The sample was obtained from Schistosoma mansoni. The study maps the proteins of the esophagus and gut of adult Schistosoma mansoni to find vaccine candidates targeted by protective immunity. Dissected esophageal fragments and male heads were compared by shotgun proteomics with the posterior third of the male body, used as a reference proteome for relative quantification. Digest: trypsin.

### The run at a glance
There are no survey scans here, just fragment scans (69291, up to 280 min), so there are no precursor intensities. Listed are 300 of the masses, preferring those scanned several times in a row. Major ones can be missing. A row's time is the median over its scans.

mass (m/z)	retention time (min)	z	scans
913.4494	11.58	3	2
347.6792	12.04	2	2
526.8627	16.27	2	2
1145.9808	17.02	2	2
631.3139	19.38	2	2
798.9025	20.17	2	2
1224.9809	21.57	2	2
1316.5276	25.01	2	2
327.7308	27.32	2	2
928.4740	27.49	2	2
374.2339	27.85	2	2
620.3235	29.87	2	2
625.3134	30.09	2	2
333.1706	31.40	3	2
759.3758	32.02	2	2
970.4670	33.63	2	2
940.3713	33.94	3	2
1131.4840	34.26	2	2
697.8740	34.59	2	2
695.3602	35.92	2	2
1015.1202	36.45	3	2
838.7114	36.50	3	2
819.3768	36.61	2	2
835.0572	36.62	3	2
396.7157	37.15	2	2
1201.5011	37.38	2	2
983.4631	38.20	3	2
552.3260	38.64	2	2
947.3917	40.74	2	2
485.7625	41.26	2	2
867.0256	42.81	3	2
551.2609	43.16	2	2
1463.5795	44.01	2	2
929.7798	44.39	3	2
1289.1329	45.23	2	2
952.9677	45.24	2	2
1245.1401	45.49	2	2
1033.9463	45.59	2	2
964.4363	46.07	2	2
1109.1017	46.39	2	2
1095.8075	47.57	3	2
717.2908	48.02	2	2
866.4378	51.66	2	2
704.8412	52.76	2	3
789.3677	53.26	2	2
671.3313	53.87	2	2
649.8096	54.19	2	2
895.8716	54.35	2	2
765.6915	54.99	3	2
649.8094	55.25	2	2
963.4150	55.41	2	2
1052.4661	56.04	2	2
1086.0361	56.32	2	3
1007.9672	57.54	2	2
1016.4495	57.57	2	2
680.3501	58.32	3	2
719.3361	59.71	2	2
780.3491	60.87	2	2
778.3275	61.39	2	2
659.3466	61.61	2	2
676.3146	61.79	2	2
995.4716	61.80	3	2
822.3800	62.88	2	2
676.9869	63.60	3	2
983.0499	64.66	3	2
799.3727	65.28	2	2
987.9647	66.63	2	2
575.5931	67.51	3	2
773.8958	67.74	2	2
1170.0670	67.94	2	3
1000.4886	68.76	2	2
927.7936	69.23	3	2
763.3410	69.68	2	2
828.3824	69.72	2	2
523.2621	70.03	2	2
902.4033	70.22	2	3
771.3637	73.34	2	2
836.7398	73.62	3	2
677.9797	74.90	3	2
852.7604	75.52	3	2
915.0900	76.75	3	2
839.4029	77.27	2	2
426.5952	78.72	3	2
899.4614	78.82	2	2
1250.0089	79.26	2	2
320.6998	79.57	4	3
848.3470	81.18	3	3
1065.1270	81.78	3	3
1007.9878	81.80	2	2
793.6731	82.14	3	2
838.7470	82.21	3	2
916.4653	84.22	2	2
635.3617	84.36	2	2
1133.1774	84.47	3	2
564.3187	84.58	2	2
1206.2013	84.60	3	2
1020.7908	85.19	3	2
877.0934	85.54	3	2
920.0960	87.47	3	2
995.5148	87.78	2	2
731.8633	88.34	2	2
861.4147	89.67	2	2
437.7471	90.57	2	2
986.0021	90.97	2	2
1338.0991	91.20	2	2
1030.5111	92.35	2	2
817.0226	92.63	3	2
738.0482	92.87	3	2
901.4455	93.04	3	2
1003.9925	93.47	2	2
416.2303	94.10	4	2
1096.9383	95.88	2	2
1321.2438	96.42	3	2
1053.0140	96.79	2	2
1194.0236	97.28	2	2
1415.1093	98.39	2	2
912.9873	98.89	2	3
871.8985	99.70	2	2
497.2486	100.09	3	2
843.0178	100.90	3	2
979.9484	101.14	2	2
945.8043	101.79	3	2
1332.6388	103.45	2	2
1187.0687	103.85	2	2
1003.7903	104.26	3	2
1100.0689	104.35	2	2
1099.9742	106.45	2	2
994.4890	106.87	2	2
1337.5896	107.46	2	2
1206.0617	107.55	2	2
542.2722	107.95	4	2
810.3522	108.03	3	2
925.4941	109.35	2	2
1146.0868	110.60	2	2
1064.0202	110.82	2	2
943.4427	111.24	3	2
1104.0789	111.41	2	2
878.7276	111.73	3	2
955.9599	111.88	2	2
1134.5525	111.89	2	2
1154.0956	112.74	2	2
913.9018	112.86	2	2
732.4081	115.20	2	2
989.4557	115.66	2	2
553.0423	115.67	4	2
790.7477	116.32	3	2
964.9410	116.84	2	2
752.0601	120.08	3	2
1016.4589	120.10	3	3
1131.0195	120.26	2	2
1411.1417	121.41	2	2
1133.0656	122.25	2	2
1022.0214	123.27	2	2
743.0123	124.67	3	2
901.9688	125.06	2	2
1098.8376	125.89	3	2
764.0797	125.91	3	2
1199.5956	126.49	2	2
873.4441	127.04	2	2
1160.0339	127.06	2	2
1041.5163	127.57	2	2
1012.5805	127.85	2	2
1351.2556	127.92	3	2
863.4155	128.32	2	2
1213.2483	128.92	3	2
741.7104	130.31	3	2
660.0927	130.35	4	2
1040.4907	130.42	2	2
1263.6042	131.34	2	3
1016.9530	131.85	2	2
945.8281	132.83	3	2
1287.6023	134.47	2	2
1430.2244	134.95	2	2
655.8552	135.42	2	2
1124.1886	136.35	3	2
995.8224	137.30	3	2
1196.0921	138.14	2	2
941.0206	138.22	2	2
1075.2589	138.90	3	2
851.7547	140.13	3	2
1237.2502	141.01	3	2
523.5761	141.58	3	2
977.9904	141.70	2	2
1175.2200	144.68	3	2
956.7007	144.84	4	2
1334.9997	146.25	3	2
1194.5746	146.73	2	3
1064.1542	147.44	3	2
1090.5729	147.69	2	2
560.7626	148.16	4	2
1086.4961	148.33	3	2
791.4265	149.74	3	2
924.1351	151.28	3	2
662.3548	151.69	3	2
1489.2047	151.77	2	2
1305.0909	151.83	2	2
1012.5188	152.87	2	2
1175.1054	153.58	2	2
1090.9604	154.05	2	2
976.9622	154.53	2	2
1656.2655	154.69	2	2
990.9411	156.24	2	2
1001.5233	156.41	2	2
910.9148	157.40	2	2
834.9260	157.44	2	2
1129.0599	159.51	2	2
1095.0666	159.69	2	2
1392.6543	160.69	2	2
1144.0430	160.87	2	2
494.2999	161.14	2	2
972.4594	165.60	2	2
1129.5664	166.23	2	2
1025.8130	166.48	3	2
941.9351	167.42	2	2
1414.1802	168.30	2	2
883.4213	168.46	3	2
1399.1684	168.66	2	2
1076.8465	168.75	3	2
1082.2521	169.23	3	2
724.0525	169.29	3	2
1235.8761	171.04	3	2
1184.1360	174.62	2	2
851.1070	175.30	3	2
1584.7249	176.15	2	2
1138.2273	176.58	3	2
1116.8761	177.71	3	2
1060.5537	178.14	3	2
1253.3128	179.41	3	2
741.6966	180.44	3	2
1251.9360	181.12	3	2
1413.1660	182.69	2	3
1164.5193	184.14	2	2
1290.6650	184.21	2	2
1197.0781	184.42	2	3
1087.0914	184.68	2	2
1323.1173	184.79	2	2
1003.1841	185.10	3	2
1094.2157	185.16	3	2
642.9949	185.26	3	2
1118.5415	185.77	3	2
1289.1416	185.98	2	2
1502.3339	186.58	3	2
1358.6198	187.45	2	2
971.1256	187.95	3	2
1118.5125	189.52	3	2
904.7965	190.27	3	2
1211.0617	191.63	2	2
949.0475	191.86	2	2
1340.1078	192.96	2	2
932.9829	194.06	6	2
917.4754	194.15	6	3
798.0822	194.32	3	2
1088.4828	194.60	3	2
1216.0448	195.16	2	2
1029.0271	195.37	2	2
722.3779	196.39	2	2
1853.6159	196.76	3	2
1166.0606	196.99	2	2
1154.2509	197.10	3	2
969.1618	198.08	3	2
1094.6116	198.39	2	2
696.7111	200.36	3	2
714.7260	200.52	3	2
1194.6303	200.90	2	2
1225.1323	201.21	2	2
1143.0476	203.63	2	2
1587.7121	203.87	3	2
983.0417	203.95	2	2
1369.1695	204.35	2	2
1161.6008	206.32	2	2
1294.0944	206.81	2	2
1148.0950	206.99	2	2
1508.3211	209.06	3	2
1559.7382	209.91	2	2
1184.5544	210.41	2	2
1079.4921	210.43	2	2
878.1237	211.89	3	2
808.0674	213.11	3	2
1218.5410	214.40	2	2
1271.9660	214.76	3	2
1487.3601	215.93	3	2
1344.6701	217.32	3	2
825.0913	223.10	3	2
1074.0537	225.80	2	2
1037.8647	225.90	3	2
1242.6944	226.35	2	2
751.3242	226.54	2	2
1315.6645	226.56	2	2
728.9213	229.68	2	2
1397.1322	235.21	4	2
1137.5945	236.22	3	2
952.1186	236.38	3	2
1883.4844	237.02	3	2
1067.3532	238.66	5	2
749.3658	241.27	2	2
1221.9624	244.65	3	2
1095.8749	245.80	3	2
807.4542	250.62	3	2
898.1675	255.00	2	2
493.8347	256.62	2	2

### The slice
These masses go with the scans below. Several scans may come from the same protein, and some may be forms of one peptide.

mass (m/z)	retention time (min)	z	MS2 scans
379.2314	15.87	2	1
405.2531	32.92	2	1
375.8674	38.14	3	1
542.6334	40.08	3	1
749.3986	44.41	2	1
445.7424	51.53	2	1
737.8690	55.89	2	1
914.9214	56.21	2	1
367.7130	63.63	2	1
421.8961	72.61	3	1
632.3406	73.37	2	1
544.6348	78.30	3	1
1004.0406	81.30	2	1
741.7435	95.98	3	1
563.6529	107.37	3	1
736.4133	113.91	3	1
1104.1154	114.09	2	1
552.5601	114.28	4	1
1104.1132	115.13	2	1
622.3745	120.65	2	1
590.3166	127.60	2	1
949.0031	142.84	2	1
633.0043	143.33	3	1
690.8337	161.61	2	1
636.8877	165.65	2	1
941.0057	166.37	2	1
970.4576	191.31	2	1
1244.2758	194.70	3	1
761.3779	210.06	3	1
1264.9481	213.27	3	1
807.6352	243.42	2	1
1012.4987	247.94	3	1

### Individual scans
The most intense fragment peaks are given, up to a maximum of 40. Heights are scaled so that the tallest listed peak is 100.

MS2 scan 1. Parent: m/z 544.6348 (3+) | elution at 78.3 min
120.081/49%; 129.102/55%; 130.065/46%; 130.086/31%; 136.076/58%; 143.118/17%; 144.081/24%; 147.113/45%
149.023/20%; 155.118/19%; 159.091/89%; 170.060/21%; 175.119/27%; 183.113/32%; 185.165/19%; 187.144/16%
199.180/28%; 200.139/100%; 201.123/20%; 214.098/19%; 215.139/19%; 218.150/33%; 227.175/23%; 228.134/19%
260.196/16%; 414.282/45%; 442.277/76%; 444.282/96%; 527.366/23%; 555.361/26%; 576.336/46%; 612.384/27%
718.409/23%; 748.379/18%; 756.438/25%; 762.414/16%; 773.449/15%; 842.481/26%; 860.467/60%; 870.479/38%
Call: RVSVIGSGNWGSTIAK, 99%
Source protein: Glycerol-3-phosphate dehydrogenase [NAD(+)] (C4Q5J8)
Annotated peaks:
y1	147.11
y2	218.15
y6	576.34
y7	762.41
b4	442.28
b5	555.36
b6	612.38
b8	756.44
b9	870.48
y1-18	129.10
y1-17	130.09
y2-18	200.14
y2-17	201.12
b2-17(2+)	120.08
a4	414.28
a5	527.37
a9	842.48
W immonium	159.09

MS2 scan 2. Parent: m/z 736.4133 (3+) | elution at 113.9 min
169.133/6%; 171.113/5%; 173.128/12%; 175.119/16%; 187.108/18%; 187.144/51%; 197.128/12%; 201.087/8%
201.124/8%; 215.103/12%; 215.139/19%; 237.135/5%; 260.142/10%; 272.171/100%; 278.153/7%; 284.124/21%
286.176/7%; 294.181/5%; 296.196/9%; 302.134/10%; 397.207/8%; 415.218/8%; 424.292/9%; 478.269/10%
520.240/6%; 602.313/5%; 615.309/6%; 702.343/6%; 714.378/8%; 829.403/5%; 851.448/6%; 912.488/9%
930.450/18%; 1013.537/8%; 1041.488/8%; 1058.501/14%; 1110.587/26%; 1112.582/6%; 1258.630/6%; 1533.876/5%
Call: TLAEMKPVVKPTSYAISLMK, 90%
Source protein: Glycerol-3-phosphate dehydrogenase [NAD(+)] (C4Q5J8)
Annotated peaks:
y2	278.15
y4	478.27
y8	912.49
y9	1013.54
y10	1110.59
y14	1533.88
b2	215.14
b3	286.18
b4	415.22
y2-18	260.14
b2-18	197.13
b4-18	397.21
a2	187.14
int(PVV)	296.20
int(KPVV)	424.29
int(PTSYA)	520.24

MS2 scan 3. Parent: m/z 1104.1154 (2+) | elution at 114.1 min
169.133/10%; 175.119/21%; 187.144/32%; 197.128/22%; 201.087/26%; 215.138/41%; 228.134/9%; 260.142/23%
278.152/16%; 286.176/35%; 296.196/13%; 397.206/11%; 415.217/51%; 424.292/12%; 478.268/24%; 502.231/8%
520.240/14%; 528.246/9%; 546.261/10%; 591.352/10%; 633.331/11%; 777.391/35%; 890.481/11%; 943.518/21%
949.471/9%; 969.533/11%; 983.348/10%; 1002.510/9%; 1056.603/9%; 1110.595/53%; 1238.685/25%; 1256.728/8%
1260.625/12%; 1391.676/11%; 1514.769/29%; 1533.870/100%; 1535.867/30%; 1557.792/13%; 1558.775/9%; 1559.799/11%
Same neutral mass as scan 2, at another charge and at about the same time. The peaks in common include scan 2's b2, b3, b4, y2, y4, y10 and y14.
Call: TLAEMKPVVKPTSYAISLMK, 99%
Source protein: Glycerol-3-phosphate dehydrogenase [NAD(+)] (C4Q5J8)
Annotated peaks:
y2	278.15
y4	478.27
y5	591.35
y10	1110.60
y11	1238.69
y14	1533.87
b2	215.14
b3	286.18
b4	415.22
b5	546.26
b9	969.53
y2-18	260.14
b2-18	197.13
b4-18	397.21
b5-18	528.25
a2	187.14
int(AE)	201.09
int(PVV)	296.20
int(KPVV)	424.29
int(PTSYA)	520.24

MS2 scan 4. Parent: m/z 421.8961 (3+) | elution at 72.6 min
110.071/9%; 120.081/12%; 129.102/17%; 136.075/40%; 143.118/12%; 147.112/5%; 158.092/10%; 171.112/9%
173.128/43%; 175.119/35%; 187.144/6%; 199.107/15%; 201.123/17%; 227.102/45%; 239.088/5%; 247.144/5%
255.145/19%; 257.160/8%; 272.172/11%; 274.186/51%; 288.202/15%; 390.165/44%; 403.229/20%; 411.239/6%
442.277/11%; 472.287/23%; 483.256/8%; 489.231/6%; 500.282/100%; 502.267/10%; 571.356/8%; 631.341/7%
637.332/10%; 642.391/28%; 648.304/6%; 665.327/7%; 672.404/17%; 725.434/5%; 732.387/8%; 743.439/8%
Call: KFPEYVPEVR, 99%
Source protein: Glycerol-3-phosphate dehydrogenase [NAD(+)] (C4Q5J8)
Annotated peaks:
y1	175.12
y2	274.19
y3	403.23
y4	500.28
b4	502.27
b5	665.33
y1-17	158.09
y2-17	257.16
y4-17	483.26
b5-17	648.30
a5	637.33
int(PE-28)	199.11
int(PE)	227.10
int(PEY)	390.17
int(PEYV)	489.23
F immonium	120.08
Y immonium	136.08

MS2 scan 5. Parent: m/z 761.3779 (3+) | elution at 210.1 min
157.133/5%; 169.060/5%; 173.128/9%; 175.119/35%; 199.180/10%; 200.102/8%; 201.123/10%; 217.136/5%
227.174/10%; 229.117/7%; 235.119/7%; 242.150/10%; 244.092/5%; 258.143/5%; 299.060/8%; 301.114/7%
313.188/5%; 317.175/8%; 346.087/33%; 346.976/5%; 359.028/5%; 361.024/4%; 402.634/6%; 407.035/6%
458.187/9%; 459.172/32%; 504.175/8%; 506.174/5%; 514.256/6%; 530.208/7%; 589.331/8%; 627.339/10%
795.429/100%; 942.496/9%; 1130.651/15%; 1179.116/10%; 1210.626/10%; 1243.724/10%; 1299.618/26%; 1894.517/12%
Call: C[Pyro-carbamidomethyl]MALAQLLVDQNFPAIAMHR, 40%
Source protein: RNA helicase (G4V6L7), if the peptide is right
Annotated peaks:
y1	175.12
y4	514.26
y5	627.34
y7	795.43
y8	942.50
y11	1299.62
b3	346.09
b4	459.17
b5	530.21
int(LL-28)	199.18
int(AQ)	200.10
int(LL)	227.17
int(QL)	242.15
int(DQ)	244.09
int(LAQ)	313.19

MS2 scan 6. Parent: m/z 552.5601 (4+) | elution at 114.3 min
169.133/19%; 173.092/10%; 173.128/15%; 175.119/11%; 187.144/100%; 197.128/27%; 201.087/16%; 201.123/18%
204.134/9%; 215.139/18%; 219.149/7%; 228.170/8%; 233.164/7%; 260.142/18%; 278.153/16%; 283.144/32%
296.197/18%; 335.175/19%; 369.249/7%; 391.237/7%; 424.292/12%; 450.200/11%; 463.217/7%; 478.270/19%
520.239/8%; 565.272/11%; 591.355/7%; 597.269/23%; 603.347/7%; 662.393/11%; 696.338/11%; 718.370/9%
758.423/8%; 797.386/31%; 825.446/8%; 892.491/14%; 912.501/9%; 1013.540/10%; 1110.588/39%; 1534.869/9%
The same neutral mass as scan 3, at another charge and at about the same time. The peaks in common include scan 3's b2, y2, y4, y5 and y10.
Call: TLAEMKPVVKPTSYAISLMK, 99%
Source protein: Glycerol-3-phosphate dehydrogenase [NAD(+)] (C4Q5J8)
Annotated peaks:
y2	278.15
y3	391.24
y4	478.27
y5	591.36
y6	662.39
y7	825.45
y8	912.50
y9	1013.54
y10	1110.59
b2	215.14
y2-18	260.14
y14-18(2+)	758.42
b2-18	197.13
a2	187.14
int(AE-28)	173.09
int(IS-28)	173.13
int(AE)	201.09
int(IS)	201.12
int(VK)	228.17
int(PVV)	296.20
int(KPVV)	424.29
int(PTSYA)	520.24

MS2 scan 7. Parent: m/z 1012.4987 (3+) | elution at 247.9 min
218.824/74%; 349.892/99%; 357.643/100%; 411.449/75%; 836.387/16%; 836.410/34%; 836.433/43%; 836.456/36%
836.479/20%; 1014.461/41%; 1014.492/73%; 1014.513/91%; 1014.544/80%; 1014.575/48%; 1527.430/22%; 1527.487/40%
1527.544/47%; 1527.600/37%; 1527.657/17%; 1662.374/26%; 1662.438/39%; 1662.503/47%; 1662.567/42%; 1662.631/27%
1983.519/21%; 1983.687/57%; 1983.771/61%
Call: none found

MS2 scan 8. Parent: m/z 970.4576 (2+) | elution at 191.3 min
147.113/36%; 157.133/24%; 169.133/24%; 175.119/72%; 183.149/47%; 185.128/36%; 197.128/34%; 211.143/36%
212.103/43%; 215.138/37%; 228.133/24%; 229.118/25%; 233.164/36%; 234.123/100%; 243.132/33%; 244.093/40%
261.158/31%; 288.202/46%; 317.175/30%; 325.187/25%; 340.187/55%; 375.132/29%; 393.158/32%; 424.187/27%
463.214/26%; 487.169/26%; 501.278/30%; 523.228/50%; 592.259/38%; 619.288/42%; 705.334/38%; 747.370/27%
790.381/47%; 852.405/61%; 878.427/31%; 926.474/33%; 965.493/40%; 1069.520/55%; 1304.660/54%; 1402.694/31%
Call: NFMQDPLEIFIENDSK, 99%
Source protein: RNA helicase (G4V6L7)
Annotated peaks:
y1	147.11
y4	463.21
y5	592.26
y6	705.33
y7	852.41
y8	965.49
y11	1304.66
b3	393.16
a2	234.12
int(PLE)	340.19
int(MQD)	375.13

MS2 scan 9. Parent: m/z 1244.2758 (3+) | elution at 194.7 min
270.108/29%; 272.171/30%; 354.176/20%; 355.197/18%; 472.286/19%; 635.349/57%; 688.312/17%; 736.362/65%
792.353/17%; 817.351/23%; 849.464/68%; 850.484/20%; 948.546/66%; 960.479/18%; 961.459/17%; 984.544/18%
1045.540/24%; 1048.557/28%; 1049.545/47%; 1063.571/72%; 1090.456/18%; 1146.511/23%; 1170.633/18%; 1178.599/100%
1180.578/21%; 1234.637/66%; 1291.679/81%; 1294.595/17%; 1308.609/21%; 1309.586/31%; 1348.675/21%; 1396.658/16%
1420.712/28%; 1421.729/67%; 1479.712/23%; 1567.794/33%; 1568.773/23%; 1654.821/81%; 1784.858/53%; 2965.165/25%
Call: no reliable match

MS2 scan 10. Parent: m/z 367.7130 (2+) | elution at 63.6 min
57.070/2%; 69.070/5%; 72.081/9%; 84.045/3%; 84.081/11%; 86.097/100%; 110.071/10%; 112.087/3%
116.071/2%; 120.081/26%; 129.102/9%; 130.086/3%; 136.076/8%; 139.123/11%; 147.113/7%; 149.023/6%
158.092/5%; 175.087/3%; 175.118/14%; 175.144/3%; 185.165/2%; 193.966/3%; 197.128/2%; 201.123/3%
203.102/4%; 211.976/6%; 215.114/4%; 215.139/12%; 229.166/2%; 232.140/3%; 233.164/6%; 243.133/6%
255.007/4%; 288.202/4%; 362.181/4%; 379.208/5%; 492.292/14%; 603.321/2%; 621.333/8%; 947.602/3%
Call: no peptide assigned

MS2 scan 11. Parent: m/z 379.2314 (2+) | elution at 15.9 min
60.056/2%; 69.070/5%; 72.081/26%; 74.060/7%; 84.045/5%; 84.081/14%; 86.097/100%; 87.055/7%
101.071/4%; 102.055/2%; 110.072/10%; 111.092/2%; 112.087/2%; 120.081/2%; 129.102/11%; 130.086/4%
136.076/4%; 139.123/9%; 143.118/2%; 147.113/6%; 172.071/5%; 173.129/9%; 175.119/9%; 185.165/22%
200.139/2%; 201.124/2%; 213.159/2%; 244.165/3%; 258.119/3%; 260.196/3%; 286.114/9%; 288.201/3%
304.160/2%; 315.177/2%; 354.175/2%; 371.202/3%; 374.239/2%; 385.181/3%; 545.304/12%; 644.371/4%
Call: IVGNNIK, 98%
Source protein: Glycerol-3-phosphate dehydrogenase [NAD(+)] (C4Q5J8)
Annotated peaks:
y1	147.11
y2	260.20
y3	374.24
y5	545.30
y6	644.37
b2	213.16
y1-18	129.10
y1-17	130.09
a2	185.17
int(GN)	172.07
int(GNN)	286.11
int(VGNN)	385.18
V immonium	72.08
K-17 immonium	84.08
L/I immonium	86.10
N immonium	87.06

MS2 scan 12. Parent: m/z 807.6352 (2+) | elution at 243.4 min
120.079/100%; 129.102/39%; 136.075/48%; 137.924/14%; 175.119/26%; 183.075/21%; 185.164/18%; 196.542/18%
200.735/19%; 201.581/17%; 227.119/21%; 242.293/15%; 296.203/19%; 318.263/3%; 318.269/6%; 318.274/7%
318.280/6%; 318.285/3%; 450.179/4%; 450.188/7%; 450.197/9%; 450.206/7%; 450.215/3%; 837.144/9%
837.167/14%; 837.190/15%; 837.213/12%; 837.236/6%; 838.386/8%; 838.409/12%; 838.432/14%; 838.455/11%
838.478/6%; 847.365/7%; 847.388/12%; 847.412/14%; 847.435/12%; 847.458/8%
Call: no peptide assigned

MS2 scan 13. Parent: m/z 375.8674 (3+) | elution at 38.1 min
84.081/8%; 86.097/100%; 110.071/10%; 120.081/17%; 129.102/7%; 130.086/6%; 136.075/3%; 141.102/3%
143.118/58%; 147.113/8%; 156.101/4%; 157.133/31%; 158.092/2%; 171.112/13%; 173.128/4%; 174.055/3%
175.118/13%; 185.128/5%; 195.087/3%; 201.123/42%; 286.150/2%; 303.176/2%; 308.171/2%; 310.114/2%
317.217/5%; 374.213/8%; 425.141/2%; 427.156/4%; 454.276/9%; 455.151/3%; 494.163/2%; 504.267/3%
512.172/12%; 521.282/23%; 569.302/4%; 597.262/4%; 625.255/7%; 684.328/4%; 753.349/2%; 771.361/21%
Call: GLALSDDHGIK, 99%
Source protein: Glycerol-3-phosphate dehydrogenase [NAD(+)] (C4Q5J8)
Annotated peaks:
y1	147.11
y3	317.22
y4	454.28
y5	569.30
y6	684.33
y7	771.36
b2	171.11
y1-18	129.10
y1-17	130.09
y7-18	753.35
a2	143.12
int(LA-28)	157.13
int(LS-28)	173.13
int(LA)	185.13
int(HG)	195.09
int(LS)	201.12
int(HGI)	308.17
int(DHG)	310.11
int(DDHG)	425.14
int(SDDH)	455.15
K-17 immonium	84.08
L/I immonium	86.10
H immonium	110.07

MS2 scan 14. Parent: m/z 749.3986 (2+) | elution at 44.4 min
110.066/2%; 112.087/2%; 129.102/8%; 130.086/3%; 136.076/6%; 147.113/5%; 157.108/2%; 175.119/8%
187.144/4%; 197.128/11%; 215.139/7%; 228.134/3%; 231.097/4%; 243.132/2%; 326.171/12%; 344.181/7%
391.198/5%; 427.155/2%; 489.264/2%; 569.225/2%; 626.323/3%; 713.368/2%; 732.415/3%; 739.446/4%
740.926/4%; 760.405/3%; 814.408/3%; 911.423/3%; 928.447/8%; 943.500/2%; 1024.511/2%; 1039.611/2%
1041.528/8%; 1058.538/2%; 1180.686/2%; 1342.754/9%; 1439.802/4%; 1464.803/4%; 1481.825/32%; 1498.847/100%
Call: LTEIINTSHENVK, 99%
Source protein: Glycerol-3-phosphate dehydrogenase [NAD(+)] (C4Q5J8)
Annotated peaks:
y1	147.11
y4	489.26
y5	626.32
y7	814.41
y8	928.45
y9	1041.53
b2	215.14
b3	344.18
y1-18	129.10
y1-17	130.09
y8-17	911.42
y9-17	1024.51
b2-18	197.13
b3-18	326.17
a2	187.14

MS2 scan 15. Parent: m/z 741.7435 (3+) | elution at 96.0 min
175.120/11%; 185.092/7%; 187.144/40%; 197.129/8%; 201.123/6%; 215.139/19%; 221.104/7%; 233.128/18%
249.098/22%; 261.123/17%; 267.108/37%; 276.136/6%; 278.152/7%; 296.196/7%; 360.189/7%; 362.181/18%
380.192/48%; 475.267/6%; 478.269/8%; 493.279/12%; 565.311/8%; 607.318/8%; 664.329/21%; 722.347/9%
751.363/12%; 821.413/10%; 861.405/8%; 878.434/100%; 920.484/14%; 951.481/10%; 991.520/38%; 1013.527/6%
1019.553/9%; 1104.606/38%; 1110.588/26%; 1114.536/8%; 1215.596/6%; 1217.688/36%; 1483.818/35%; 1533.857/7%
Compared with scan 2, the neutral mass is about 15.99 Da heavier. Recurring here: that scan's b2, y2, y4, y9, y10 and y14.
Call: TLAEM[Oxidation]KPVVKPTSYAISLMK, 90%
Source protein: Glycerol-3-phosphate dehydrogenase [NAD(+)] (C4Q5J8)
Annotated peaks:
y2	278.15
y4	478.27
y9	1013.53
y10	1110.59
y14	1533.86
b2	215.14
b9(2+)	493.28
y2-17	261.12
b2-18	197.13
a2	187.14
int(PVV)	296.20
Probable second peptide in the scan: SDPYVVVDFQGQK [z=2] - y5 607.32, y6 722.35, y7 821.41, y8 920.48, y9 1019.55

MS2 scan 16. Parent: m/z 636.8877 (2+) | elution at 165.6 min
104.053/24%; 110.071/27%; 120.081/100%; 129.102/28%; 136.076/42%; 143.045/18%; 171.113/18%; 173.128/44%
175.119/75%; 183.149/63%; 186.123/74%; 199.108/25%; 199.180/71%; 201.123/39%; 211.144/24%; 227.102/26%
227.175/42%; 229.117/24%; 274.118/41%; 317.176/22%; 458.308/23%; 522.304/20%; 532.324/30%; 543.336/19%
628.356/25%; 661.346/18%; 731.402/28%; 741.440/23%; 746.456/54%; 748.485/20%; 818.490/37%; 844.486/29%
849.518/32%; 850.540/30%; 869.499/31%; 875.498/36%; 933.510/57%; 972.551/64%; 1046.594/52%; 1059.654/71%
Call: ILLDAVNIFVR, 90%
Source protein: Putative growth hormone inducible transmembrane protein (G4VKQ6)
Annotated peaks:
y1	175.12
y7	818.49
y8	933.51
y9	1046.59
b2	227.18
a2	199.18
F immonium	120.08

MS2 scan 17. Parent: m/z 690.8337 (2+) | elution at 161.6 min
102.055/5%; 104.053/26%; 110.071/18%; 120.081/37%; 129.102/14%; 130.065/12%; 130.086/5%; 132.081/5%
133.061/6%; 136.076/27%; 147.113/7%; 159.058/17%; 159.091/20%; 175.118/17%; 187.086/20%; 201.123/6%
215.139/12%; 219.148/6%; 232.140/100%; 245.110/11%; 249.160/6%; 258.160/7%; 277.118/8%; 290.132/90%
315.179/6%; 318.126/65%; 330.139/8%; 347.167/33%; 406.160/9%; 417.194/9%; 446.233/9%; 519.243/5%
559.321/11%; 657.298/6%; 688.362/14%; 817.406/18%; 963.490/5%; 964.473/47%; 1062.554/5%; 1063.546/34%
Call: MWVFEELVN[Deamidated]GR, 99%
Source protein: Glycerol-3-phosphate dehydrogenase [NAD(+)] (C4Q5J8)
Annotated peaks:
y1	175.12
y2	232.14
y3	347.17
y4	446.23
y5	559.32
y6	688.36
y7	817.41
y8	964.47
y9	1063.55
b2	318.13
b3	417.19
y3-17	330.14
a2	290.13
int(FE)	277.12
int(FEE)	406.16
int(FEEL)	519.24
E immonium	102.06
M immonium	104.05
F immonium	120.08
W immonium	159.09

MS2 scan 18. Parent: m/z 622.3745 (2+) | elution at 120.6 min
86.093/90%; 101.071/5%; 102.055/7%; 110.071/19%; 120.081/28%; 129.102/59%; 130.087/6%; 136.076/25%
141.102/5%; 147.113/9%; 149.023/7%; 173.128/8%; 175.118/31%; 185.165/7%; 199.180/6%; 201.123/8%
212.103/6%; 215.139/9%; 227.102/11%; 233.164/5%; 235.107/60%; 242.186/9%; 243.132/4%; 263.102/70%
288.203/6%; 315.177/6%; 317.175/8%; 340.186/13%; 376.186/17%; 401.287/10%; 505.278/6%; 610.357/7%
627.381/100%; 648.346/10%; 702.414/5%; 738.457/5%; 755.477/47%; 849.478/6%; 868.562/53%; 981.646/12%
Call: DFILKPELLR, 99%
Source protein: RNA helicase (G4V6L7)
Annotated peaks:
y1	175.12
y2	288.20
y3	401.29
y5	627.38
y6	755.48
y7	868.56
y8	981.65
b2	263.10
b3	376.19
y5-17	610.36
y6-17	738.46
a2	235.11
int(EL-28)	215.14
int(PE)	227.10
int(LK)	242.19
int(EL)	243.13
int(PEL)	340.19
E immonium	102.06
F immonium	120.08

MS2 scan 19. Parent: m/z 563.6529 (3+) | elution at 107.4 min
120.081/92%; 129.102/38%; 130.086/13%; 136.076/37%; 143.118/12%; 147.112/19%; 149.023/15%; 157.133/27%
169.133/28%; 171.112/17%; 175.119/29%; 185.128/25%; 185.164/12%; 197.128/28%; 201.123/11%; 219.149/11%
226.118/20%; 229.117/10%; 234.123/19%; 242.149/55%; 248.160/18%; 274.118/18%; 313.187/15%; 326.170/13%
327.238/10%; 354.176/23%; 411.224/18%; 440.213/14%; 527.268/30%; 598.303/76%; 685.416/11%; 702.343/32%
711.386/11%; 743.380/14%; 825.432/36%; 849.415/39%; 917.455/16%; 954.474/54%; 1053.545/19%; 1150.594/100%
Call: LAGLALPVENIAGSHAR, 99%
Source protein: Inactive uridine phosphorylase B (UPPB, G4VGH9) (or a close relative)
Annotated peaks:
y1	175.12
y5	527.27
y6	598.30
y7	711.39
y8	825.43
y9	954.47
y10	1053.55
y11	1150.59
b2	185.13
b3	242.15
a2	157.13
int(GL-28)	143.12
int(PV-28)	169.13
int(GL)	171.11
int(PV)	197.13
int(VE-28)	201.12
int(VE)	229.12
int(AGLA)	313.19
int(PVE)	326.17
int(PVEN)	440.21

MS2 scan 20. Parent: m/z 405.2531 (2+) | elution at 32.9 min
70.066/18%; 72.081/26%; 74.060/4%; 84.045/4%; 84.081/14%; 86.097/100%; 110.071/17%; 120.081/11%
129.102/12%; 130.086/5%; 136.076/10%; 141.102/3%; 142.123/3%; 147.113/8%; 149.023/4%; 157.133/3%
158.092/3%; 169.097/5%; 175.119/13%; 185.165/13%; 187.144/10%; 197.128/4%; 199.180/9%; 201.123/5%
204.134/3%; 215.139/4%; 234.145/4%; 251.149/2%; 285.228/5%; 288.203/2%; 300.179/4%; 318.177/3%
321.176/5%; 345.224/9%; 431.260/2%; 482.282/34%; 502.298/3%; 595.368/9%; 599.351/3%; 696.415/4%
Call: LTLHGLR, 99%
Source protein: RNA helicase (G4V6L7)
Annotated peaks:
y1	175.12
y2	288.20
y3	345.22
y4	482.28
y5	595.37
y6	696.42
b2	215.14
y1-17	158.09
b2-18	197.13
a2	187.14
int(LH)	251.15
T immonium	74.06
L/I immonium	86.10
H immonium	110.07

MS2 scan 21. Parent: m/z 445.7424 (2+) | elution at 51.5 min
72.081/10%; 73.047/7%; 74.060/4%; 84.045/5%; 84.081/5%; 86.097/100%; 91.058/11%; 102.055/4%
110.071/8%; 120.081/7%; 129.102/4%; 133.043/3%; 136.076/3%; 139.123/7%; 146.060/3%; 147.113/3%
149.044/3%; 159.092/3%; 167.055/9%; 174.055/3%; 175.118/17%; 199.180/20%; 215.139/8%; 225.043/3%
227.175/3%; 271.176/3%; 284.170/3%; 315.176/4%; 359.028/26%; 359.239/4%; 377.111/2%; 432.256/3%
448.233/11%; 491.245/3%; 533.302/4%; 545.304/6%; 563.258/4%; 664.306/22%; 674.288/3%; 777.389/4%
Call: LLTDC[Carbamidomethyl]IR, 99%
Source protein: Glycerol-3-phosphate dehydrogenase [NAD(+)] (C4Q5J8)
Annotated peaks:
y1	175.12
y3	448.23
y4	563.26
y5	664.31
y6	777.39
b2	227.18
y2-17	271.18
a2	199.18
int(LT)	215.14
int(TDC[Carbamidomethyl])	377.11
T immonium	74.06
L/I immonium	86.10
C(cam) immonium	133.04

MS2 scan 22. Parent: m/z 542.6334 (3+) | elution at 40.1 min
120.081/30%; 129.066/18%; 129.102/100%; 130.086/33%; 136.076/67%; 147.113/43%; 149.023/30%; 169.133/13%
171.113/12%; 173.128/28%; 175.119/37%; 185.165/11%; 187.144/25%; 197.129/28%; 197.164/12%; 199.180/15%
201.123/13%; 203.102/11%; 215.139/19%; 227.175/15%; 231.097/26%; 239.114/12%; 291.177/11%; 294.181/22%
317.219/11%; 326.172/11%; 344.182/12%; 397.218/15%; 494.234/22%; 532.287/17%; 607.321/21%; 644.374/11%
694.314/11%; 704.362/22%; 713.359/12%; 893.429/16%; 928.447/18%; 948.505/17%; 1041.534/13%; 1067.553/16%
Against scan 14, the neutral mass is about 128.10 Da heavier. Shared peaks include that scan's y1, y8 and y9.
Call: KLTEIINTSHENVK, 90%
Source protein: Glycerol-3-phosphate dehydrogenase [NAD(+)] (C4Q5J8)
Annotated peaks:
y1	147.11
y6	713.36
y8	928.45
y9	1041.53
y1-18	129.10
y1-17	130.09

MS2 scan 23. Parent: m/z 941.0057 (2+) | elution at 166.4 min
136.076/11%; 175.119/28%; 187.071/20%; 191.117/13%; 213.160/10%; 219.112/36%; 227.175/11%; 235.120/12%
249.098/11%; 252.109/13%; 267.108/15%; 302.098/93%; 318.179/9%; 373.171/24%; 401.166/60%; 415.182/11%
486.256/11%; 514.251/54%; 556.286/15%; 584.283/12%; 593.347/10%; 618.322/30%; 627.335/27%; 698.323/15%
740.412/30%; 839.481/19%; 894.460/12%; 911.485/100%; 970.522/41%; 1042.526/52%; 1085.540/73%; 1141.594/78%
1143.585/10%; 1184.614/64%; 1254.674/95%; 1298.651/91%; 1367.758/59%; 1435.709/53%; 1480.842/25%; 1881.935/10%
Call: DADVLIIVMPHQFLNR, 99%
Source protein: Glycerol-3-phosphate dehydrogenase [NAD(+)] (C4Q5J8)
Annotated peaks:
y1	175.12
y7	911.49
y8	1042.53
y9	1141.59
y10	1254.67
y11	1367.76
y12	1480.84
b2	187.07
b3	302.10
b4	401.17
b5	514.25
b6	627.34
b7	740.41
b8	839.48
b9	970.52
y7-17	894.46
a4	373.17
a5	486.26
int(VL)	213.16
int(LI)	227.18
int(PH)	235.12

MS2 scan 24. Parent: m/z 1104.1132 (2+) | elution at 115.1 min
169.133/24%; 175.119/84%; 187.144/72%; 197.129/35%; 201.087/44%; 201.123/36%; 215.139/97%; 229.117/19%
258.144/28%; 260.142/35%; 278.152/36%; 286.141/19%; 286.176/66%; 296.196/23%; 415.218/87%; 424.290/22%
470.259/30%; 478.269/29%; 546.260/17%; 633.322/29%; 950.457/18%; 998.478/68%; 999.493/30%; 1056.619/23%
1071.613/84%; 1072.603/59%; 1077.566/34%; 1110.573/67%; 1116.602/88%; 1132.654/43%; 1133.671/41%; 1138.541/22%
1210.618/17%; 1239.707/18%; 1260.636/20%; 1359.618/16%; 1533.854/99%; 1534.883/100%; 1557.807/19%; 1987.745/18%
The same neutral mass as scan 6, at another charge. Shared peaks include scan 6's b2, y2, y4 and y10.
Call: TLAEMKPVVKPTSYAISLMK, 90%
Source protein: Glycerol-3-phosphate dehydrogenase [NAD(+)] (C4Q5J8)
Annotated peaks:
y2	278.15
y4	478.27
y10	1110.57
y14	1533.85
b2	215.14
b3	286.18
b4	415.22
b5	546.26
y2-18	260.14
b2-18	197.13
a2	187.14
int(PTS)	286.14
int(PVV)	296.20
int(KPVV)	424.29
int(PTSYAI)	633.32

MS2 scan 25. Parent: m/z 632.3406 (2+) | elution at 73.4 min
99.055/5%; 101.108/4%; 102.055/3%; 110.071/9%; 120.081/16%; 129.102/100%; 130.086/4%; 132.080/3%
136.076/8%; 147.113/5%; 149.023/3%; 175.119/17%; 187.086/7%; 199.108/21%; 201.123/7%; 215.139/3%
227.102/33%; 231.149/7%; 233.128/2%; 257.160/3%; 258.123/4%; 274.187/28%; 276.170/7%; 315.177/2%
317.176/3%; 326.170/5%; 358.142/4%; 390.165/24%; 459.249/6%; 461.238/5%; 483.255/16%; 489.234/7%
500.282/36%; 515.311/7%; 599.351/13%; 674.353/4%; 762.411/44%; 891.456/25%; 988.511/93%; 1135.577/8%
Same neutral mass as scan 4, in a different charge state. Recurring here: that scan's y1, y2 and y4.
Call: KFPEYVPEVR, 99%
Source protein: Glycerol-3-phosphate dehydrogenase [NAD(+)] (C4Q5J8)
Annotated peaks:
y1	175.12
y2	274.19
y4	500.28
y5	599.35
y6	762.41
y7	891.46
y8	988.51
y9	1135.58
b2	276.17
y2-17	257.16
y4-17	483.26
a1	101.11
int(PE-28)	199.11
int(PE)	227.10
int(VPE)	326.17
int(PEY)	390.17
int(PEYV)	489.23
E immonium	102.06
F immonium	120.08
Y immonium	136.08

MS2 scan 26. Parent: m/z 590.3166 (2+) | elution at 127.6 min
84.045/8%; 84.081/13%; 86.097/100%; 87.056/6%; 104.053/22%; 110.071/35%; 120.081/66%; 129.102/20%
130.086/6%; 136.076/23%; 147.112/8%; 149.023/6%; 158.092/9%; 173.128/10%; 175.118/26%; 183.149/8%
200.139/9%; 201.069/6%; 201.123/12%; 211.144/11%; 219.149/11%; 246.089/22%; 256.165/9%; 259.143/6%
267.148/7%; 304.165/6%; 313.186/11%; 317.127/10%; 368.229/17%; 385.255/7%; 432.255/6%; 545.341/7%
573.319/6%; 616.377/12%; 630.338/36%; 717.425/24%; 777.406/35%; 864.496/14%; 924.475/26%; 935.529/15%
Call: VGVFFGGMPIR, 90%
Source protein: RNA helicase (G4V6L7)
Annotated peaks:
y1	175.12
y3	385.26
y5	573.32
y6	630.34
y7	777.41
y8	924.48
b3	256.17
y1-17	158.09
y3-17	368.23
a2	129.10
int(PI-28)	183.15
int(PI)	211.14
int(GVF)	304.17
L/I immonium	86.10
M immonium	104.05
F immonium	120.08
Probable second peptide in the scan: MNAFTALLSGR [z=2] - b2 246.09, b3 317.13, y4 432.26, y5 545.34, y6 616.38, y7 717.43, y8 864.50, y9 935.53

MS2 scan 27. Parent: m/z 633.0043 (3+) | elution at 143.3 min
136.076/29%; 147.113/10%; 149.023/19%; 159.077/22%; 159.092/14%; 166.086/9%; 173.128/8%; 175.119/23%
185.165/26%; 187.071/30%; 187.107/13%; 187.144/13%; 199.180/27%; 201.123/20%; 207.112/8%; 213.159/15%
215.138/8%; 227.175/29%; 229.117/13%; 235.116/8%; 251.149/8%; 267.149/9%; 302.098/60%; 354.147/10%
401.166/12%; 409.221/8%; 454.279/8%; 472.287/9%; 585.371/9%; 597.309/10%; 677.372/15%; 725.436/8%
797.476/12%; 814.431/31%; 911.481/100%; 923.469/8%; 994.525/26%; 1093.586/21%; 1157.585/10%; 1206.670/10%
Compared with scan 23, this peptide measures about 15.99 Da heavier. Recurring here: that scan's b2, b3, b4, y1 and y7. Shifted by that mass: that scan's y9 to 1157.59.
Call: DADVLIIVM[Oxidation]PHQFLNR, 99%
Source protein: Glycerol-3-phosphate dehydrogenase [NAD(+)] (C4Q5J8)
Annotated peaks:
y1	175.12
y5	677.37
y6	814.43
y7	911.48
y9	1157.59
b2	187.07
b3	302.10
b4	401.17
y8-64	994.53
y9-64	1093.59
y10-64	1206.67
a2	159.08
int(VL-28)	185.17
int(LI-28)	199.18
int(VL)	213.16
int(LI)	227.18
int(PH)	235.12

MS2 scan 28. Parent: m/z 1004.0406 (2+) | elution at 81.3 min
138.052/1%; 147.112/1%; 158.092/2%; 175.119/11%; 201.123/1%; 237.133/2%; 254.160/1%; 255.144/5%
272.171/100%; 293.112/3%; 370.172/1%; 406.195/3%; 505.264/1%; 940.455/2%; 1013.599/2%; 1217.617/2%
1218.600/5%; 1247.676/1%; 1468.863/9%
Call: unidentified

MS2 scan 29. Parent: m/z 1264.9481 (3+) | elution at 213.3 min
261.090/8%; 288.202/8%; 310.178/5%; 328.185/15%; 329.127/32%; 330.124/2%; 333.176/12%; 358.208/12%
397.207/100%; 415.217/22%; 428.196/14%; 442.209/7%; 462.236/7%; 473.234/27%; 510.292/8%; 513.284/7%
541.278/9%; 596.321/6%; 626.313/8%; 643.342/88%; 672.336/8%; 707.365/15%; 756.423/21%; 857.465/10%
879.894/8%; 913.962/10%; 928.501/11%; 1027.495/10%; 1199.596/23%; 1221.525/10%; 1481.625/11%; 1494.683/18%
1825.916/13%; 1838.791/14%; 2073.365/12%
Call: DVLSIPC[Carbamidomethyl]AVLMGANLATEVSQENYC[Carbamidomethyl]EATIGIDNPK, 90%
Source protein: Glycerol-3-phosphate dehydrogenase [NAD(+)] (C4Q5J8)
Annotated peaks:
y3	358.21
y4	473.23
y6	643.34
y7	756.42
y8	857.47
y9	928.50
y13	1494.68
y16	1838.79
b3	328.19
b4	415.22
b11	1199.60
y6-17	626.31
b3-18	310.18
b4-18	397.21
b5-18	510.29
int(PC[Carbamidomethyl]A)	329.13
int(PC[Carbamidomethyl]AV)	428.20
int(IPC[Carbamidomethyl]A)	442.21
int(PC[Carbamidomethyl]AVL)	541.28

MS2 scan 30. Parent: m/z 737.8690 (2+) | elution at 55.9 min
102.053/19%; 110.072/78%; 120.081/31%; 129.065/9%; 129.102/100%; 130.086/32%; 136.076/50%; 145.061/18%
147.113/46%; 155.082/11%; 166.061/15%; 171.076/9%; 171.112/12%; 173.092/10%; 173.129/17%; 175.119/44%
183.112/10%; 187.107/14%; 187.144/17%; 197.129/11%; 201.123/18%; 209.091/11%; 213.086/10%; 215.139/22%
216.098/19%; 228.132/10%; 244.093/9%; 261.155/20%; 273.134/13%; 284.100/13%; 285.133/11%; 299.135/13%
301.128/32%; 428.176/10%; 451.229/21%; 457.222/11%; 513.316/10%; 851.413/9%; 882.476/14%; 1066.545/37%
Call: SGATEFGHSLNLNK, 90%
Source protein: Putative growth hormone inducible transmembrane protein (G4VKQ6)
Annotated peaks:
y1	147.11
y2	261.16
y8	882.48
b2	145.06
b3	216.10
y1-18	129.10
y1-17	130.09
b4-18	299.14
b5-18	428.18
H immonium	110.07
F immonium	120.08

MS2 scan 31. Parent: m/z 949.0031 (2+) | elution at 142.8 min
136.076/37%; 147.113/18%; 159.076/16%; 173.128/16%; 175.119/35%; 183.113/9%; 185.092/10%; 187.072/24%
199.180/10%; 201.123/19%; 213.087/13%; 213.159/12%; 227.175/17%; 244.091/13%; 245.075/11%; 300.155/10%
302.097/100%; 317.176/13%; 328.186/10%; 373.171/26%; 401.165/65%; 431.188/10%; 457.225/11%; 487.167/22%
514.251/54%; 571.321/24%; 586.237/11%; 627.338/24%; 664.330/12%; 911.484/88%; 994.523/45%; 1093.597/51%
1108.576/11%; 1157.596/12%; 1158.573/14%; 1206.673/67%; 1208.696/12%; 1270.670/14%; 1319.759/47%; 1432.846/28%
The same neutral mass as scan 27, in a different charge state and at about the same time. Shared peaks include scan 27's b2, b3, b4, y1, y7 and y9.
Call: DADVLIIVM[Oxidation]PHQFLNR, 99%
Source protein: Glycerol-3-phosphate dehydrogenase [NAD(+)] (C4Q5J8)
Annotated peaks:
y1	175.12
y7	911.48
y9	1157.60
y10	1270.67
b2	187.07
b3	302.10
b4	401.17
b5	514.25
b6	627.34
y8-64	994.52
y9-64	1093.60
y10-64	1206.67
y11-64	1319.76
y12-64	1432.85
a2	159.08
a4	373.17
int(LI-28)	199.18
int(VL)	213.16
int(LI)	227.18
int(DVL)	328.19

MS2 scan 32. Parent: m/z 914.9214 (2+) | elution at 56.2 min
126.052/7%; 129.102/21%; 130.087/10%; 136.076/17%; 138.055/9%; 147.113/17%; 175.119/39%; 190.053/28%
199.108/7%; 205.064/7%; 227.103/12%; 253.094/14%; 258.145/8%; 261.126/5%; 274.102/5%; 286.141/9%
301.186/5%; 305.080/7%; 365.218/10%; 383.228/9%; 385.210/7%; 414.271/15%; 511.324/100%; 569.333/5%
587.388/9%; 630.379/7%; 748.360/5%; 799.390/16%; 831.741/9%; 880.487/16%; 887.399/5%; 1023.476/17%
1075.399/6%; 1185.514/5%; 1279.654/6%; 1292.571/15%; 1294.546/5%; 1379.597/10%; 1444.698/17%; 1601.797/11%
Call: [Acetyl]-M[Oxidation]DGTSDTTNISHPPAVK, 90%
Source protein: Zf-CHCC domain-containing protein (A0A3Q0KDC8)
Annotated peaks:
y1	147.11
y4	414.27
y5	511.32
y12	1279.65
b1	190.05
b2	305.08
y1-18	129.10
y1-17	130.09
int(DGT)	274.10
int(PPAV)	365.22

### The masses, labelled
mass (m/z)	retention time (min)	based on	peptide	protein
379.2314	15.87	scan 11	IVGNNIK	Glycerol-3-phosphate dehydrogenase [NAD(+)] (C4Q5J8)
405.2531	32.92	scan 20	LTLHGLR	RNA helicase (G4V6L7)
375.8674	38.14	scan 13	GLALSDDHGIK	Glycerol-3-phosphate dehydrogenase [NAD(+)] (C4Q5J8)
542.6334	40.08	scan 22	KLTEIINTSHENVK	Glycerol-3-phosphate dehydrogenase [NAD(+)] (C4Q5J8)
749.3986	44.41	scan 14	LTEIINTSHENVK	Glycerol-3-phosphate dehydrogenase [NAD(+)] (C4Q5J8)
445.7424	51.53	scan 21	LLTDC[Carbamidomethyl]IR	Glycerol-3-phosphate dehydrogenase [NAD(+)] (C4Q5J8)
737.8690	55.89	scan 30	SGATEFGHSLNLNK	Putative growth hormone inducible transmembrane protein (G4VKQ6)
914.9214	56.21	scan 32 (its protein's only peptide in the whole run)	[Acetyl]-M[Oxidation]DGTSDTTNISHPPAVK	Zf-CHCC domain-containing protein (A0A3Q0KDC8) (rests on one peptide)
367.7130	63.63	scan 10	unknown	-
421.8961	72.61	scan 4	KFPEYVPEVR	Glycerol-3-phosphate dehydrogenase [NAD(+)] (C4Q5J8)
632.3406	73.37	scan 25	KFPEYVPEVR	Glycerol-3-phosphate dehydrogenase [NAD(+)] (C4Q5J8)
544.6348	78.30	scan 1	RVSVIGSGNWGSTIAK	Glycerol-3-phosphate dehydrogenase [NAD(+)] (C4Q5J8)
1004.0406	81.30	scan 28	unknown	-
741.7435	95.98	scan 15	TLAEM[Oxidation]KPVVKPTSYAISLMK	Glycerol-3-phosphate dehydrogenase [NAD(+)] (C4Q5J8)
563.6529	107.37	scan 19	LAGLALPVENIAGSHAR	UPPB (or a close relative)
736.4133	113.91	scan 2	TLAEMKPVVKPTSYAISLMK	Glycerol-3-phosphate dehydrogenase [NAD(+)] (C4Q5J8)
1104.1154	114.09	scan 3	TLAEMKPVVKPTSYAISLMK	Glycerol-3-phosphate dehydrogenase [NAD(+)] (C4Q5J8)
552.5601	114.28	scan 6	TLAEMKPVVKPTSYAISLMK	Glycerol-3-phosphate dehydrogenase [NAD(+)] (C4Q5J8)
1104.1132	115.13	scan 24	TLAEMKPVVKPTSYAISLMK	Glycerol-3-phosphate dehydrogenase [NAD(+)] (C4Q5J8)
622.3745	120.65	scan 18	DFILKPELLR	RNA helicase (G4V6L7)
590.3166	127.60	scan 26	VGVFFGGMPIR	RNA helicase (G4V6L7)
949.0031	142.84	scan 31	DADVLIIVM[Oxidation]PHQFLNR	Glycerol-3-phosphate dehydrogenase [NAD(+)] (C4Q5J8)
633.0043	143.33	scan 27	DADVLIIVM[Oxidation]PHQFLNR	Glycerol-3-phosphate dehydrogenase [NAD(+)] (C4Q5J8)
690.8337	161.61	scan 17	MWVFEELVN[Deamidated]GR	Glycerol-3-phosphate dehydrogenase [NAD(+)] (C4Q5J8)
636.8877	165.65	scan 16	ILLDAVNIFVR	Putative growth hormone inducible transmembrane protein (G4VKQ6)
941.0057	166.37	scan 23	DADVLIIVMPHQFLNR	Glycerol-3-phosphate dehydrogenase [NAD(+)] (C4Q5J8)
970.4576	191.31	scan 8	NFMQDPLEIFIENDSK	RNA helicase (G4V6L7)
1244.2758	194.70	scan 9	unknown	-
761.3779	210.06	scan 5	C[Pyro-carbamidomethyl]MALAQLLVDQNFPAIAMHR (only a guess)	RNA helicase (G4V6L7), if the peptide is right
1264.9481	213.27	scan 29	DVLSIPC[Carbamidomethyl]AVLMGANLATEVSQENYC[Carbamidomethyl]EATIGIDNPK	Glycerol-3-phosphate dehydrogenase [NAD(+)] (C4Q5J8)
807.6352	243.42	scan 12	unknown	-
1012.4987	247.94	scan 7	unknown	-

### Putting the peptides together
- Scans 1, 2, 3, 4, 6, 11, 13, 14, 15, 17, 21, 22, 23, 24, 25, 27, 29 and 31: 11 peptides of Glycerol-3-phosphate dehydrogenase [NAD(+)] (C4Q5J8). These scans cover residues 5-62 and 85-173 of its 351 residues.
- Scans 8, 18, 20 and 26: 4 peptides of RNA helicase (G4V6L7). These scans cover residues 47-56, 144-154 and 240-262 of its 426 residues. Scan 5 may belong here too.
- Scans 16 and 30: 2 peptides of Putative growth hormone inducible transmembrane protein (G4VKQ6). These scans cover residues 61-74 and 335-345 of its 358 residues.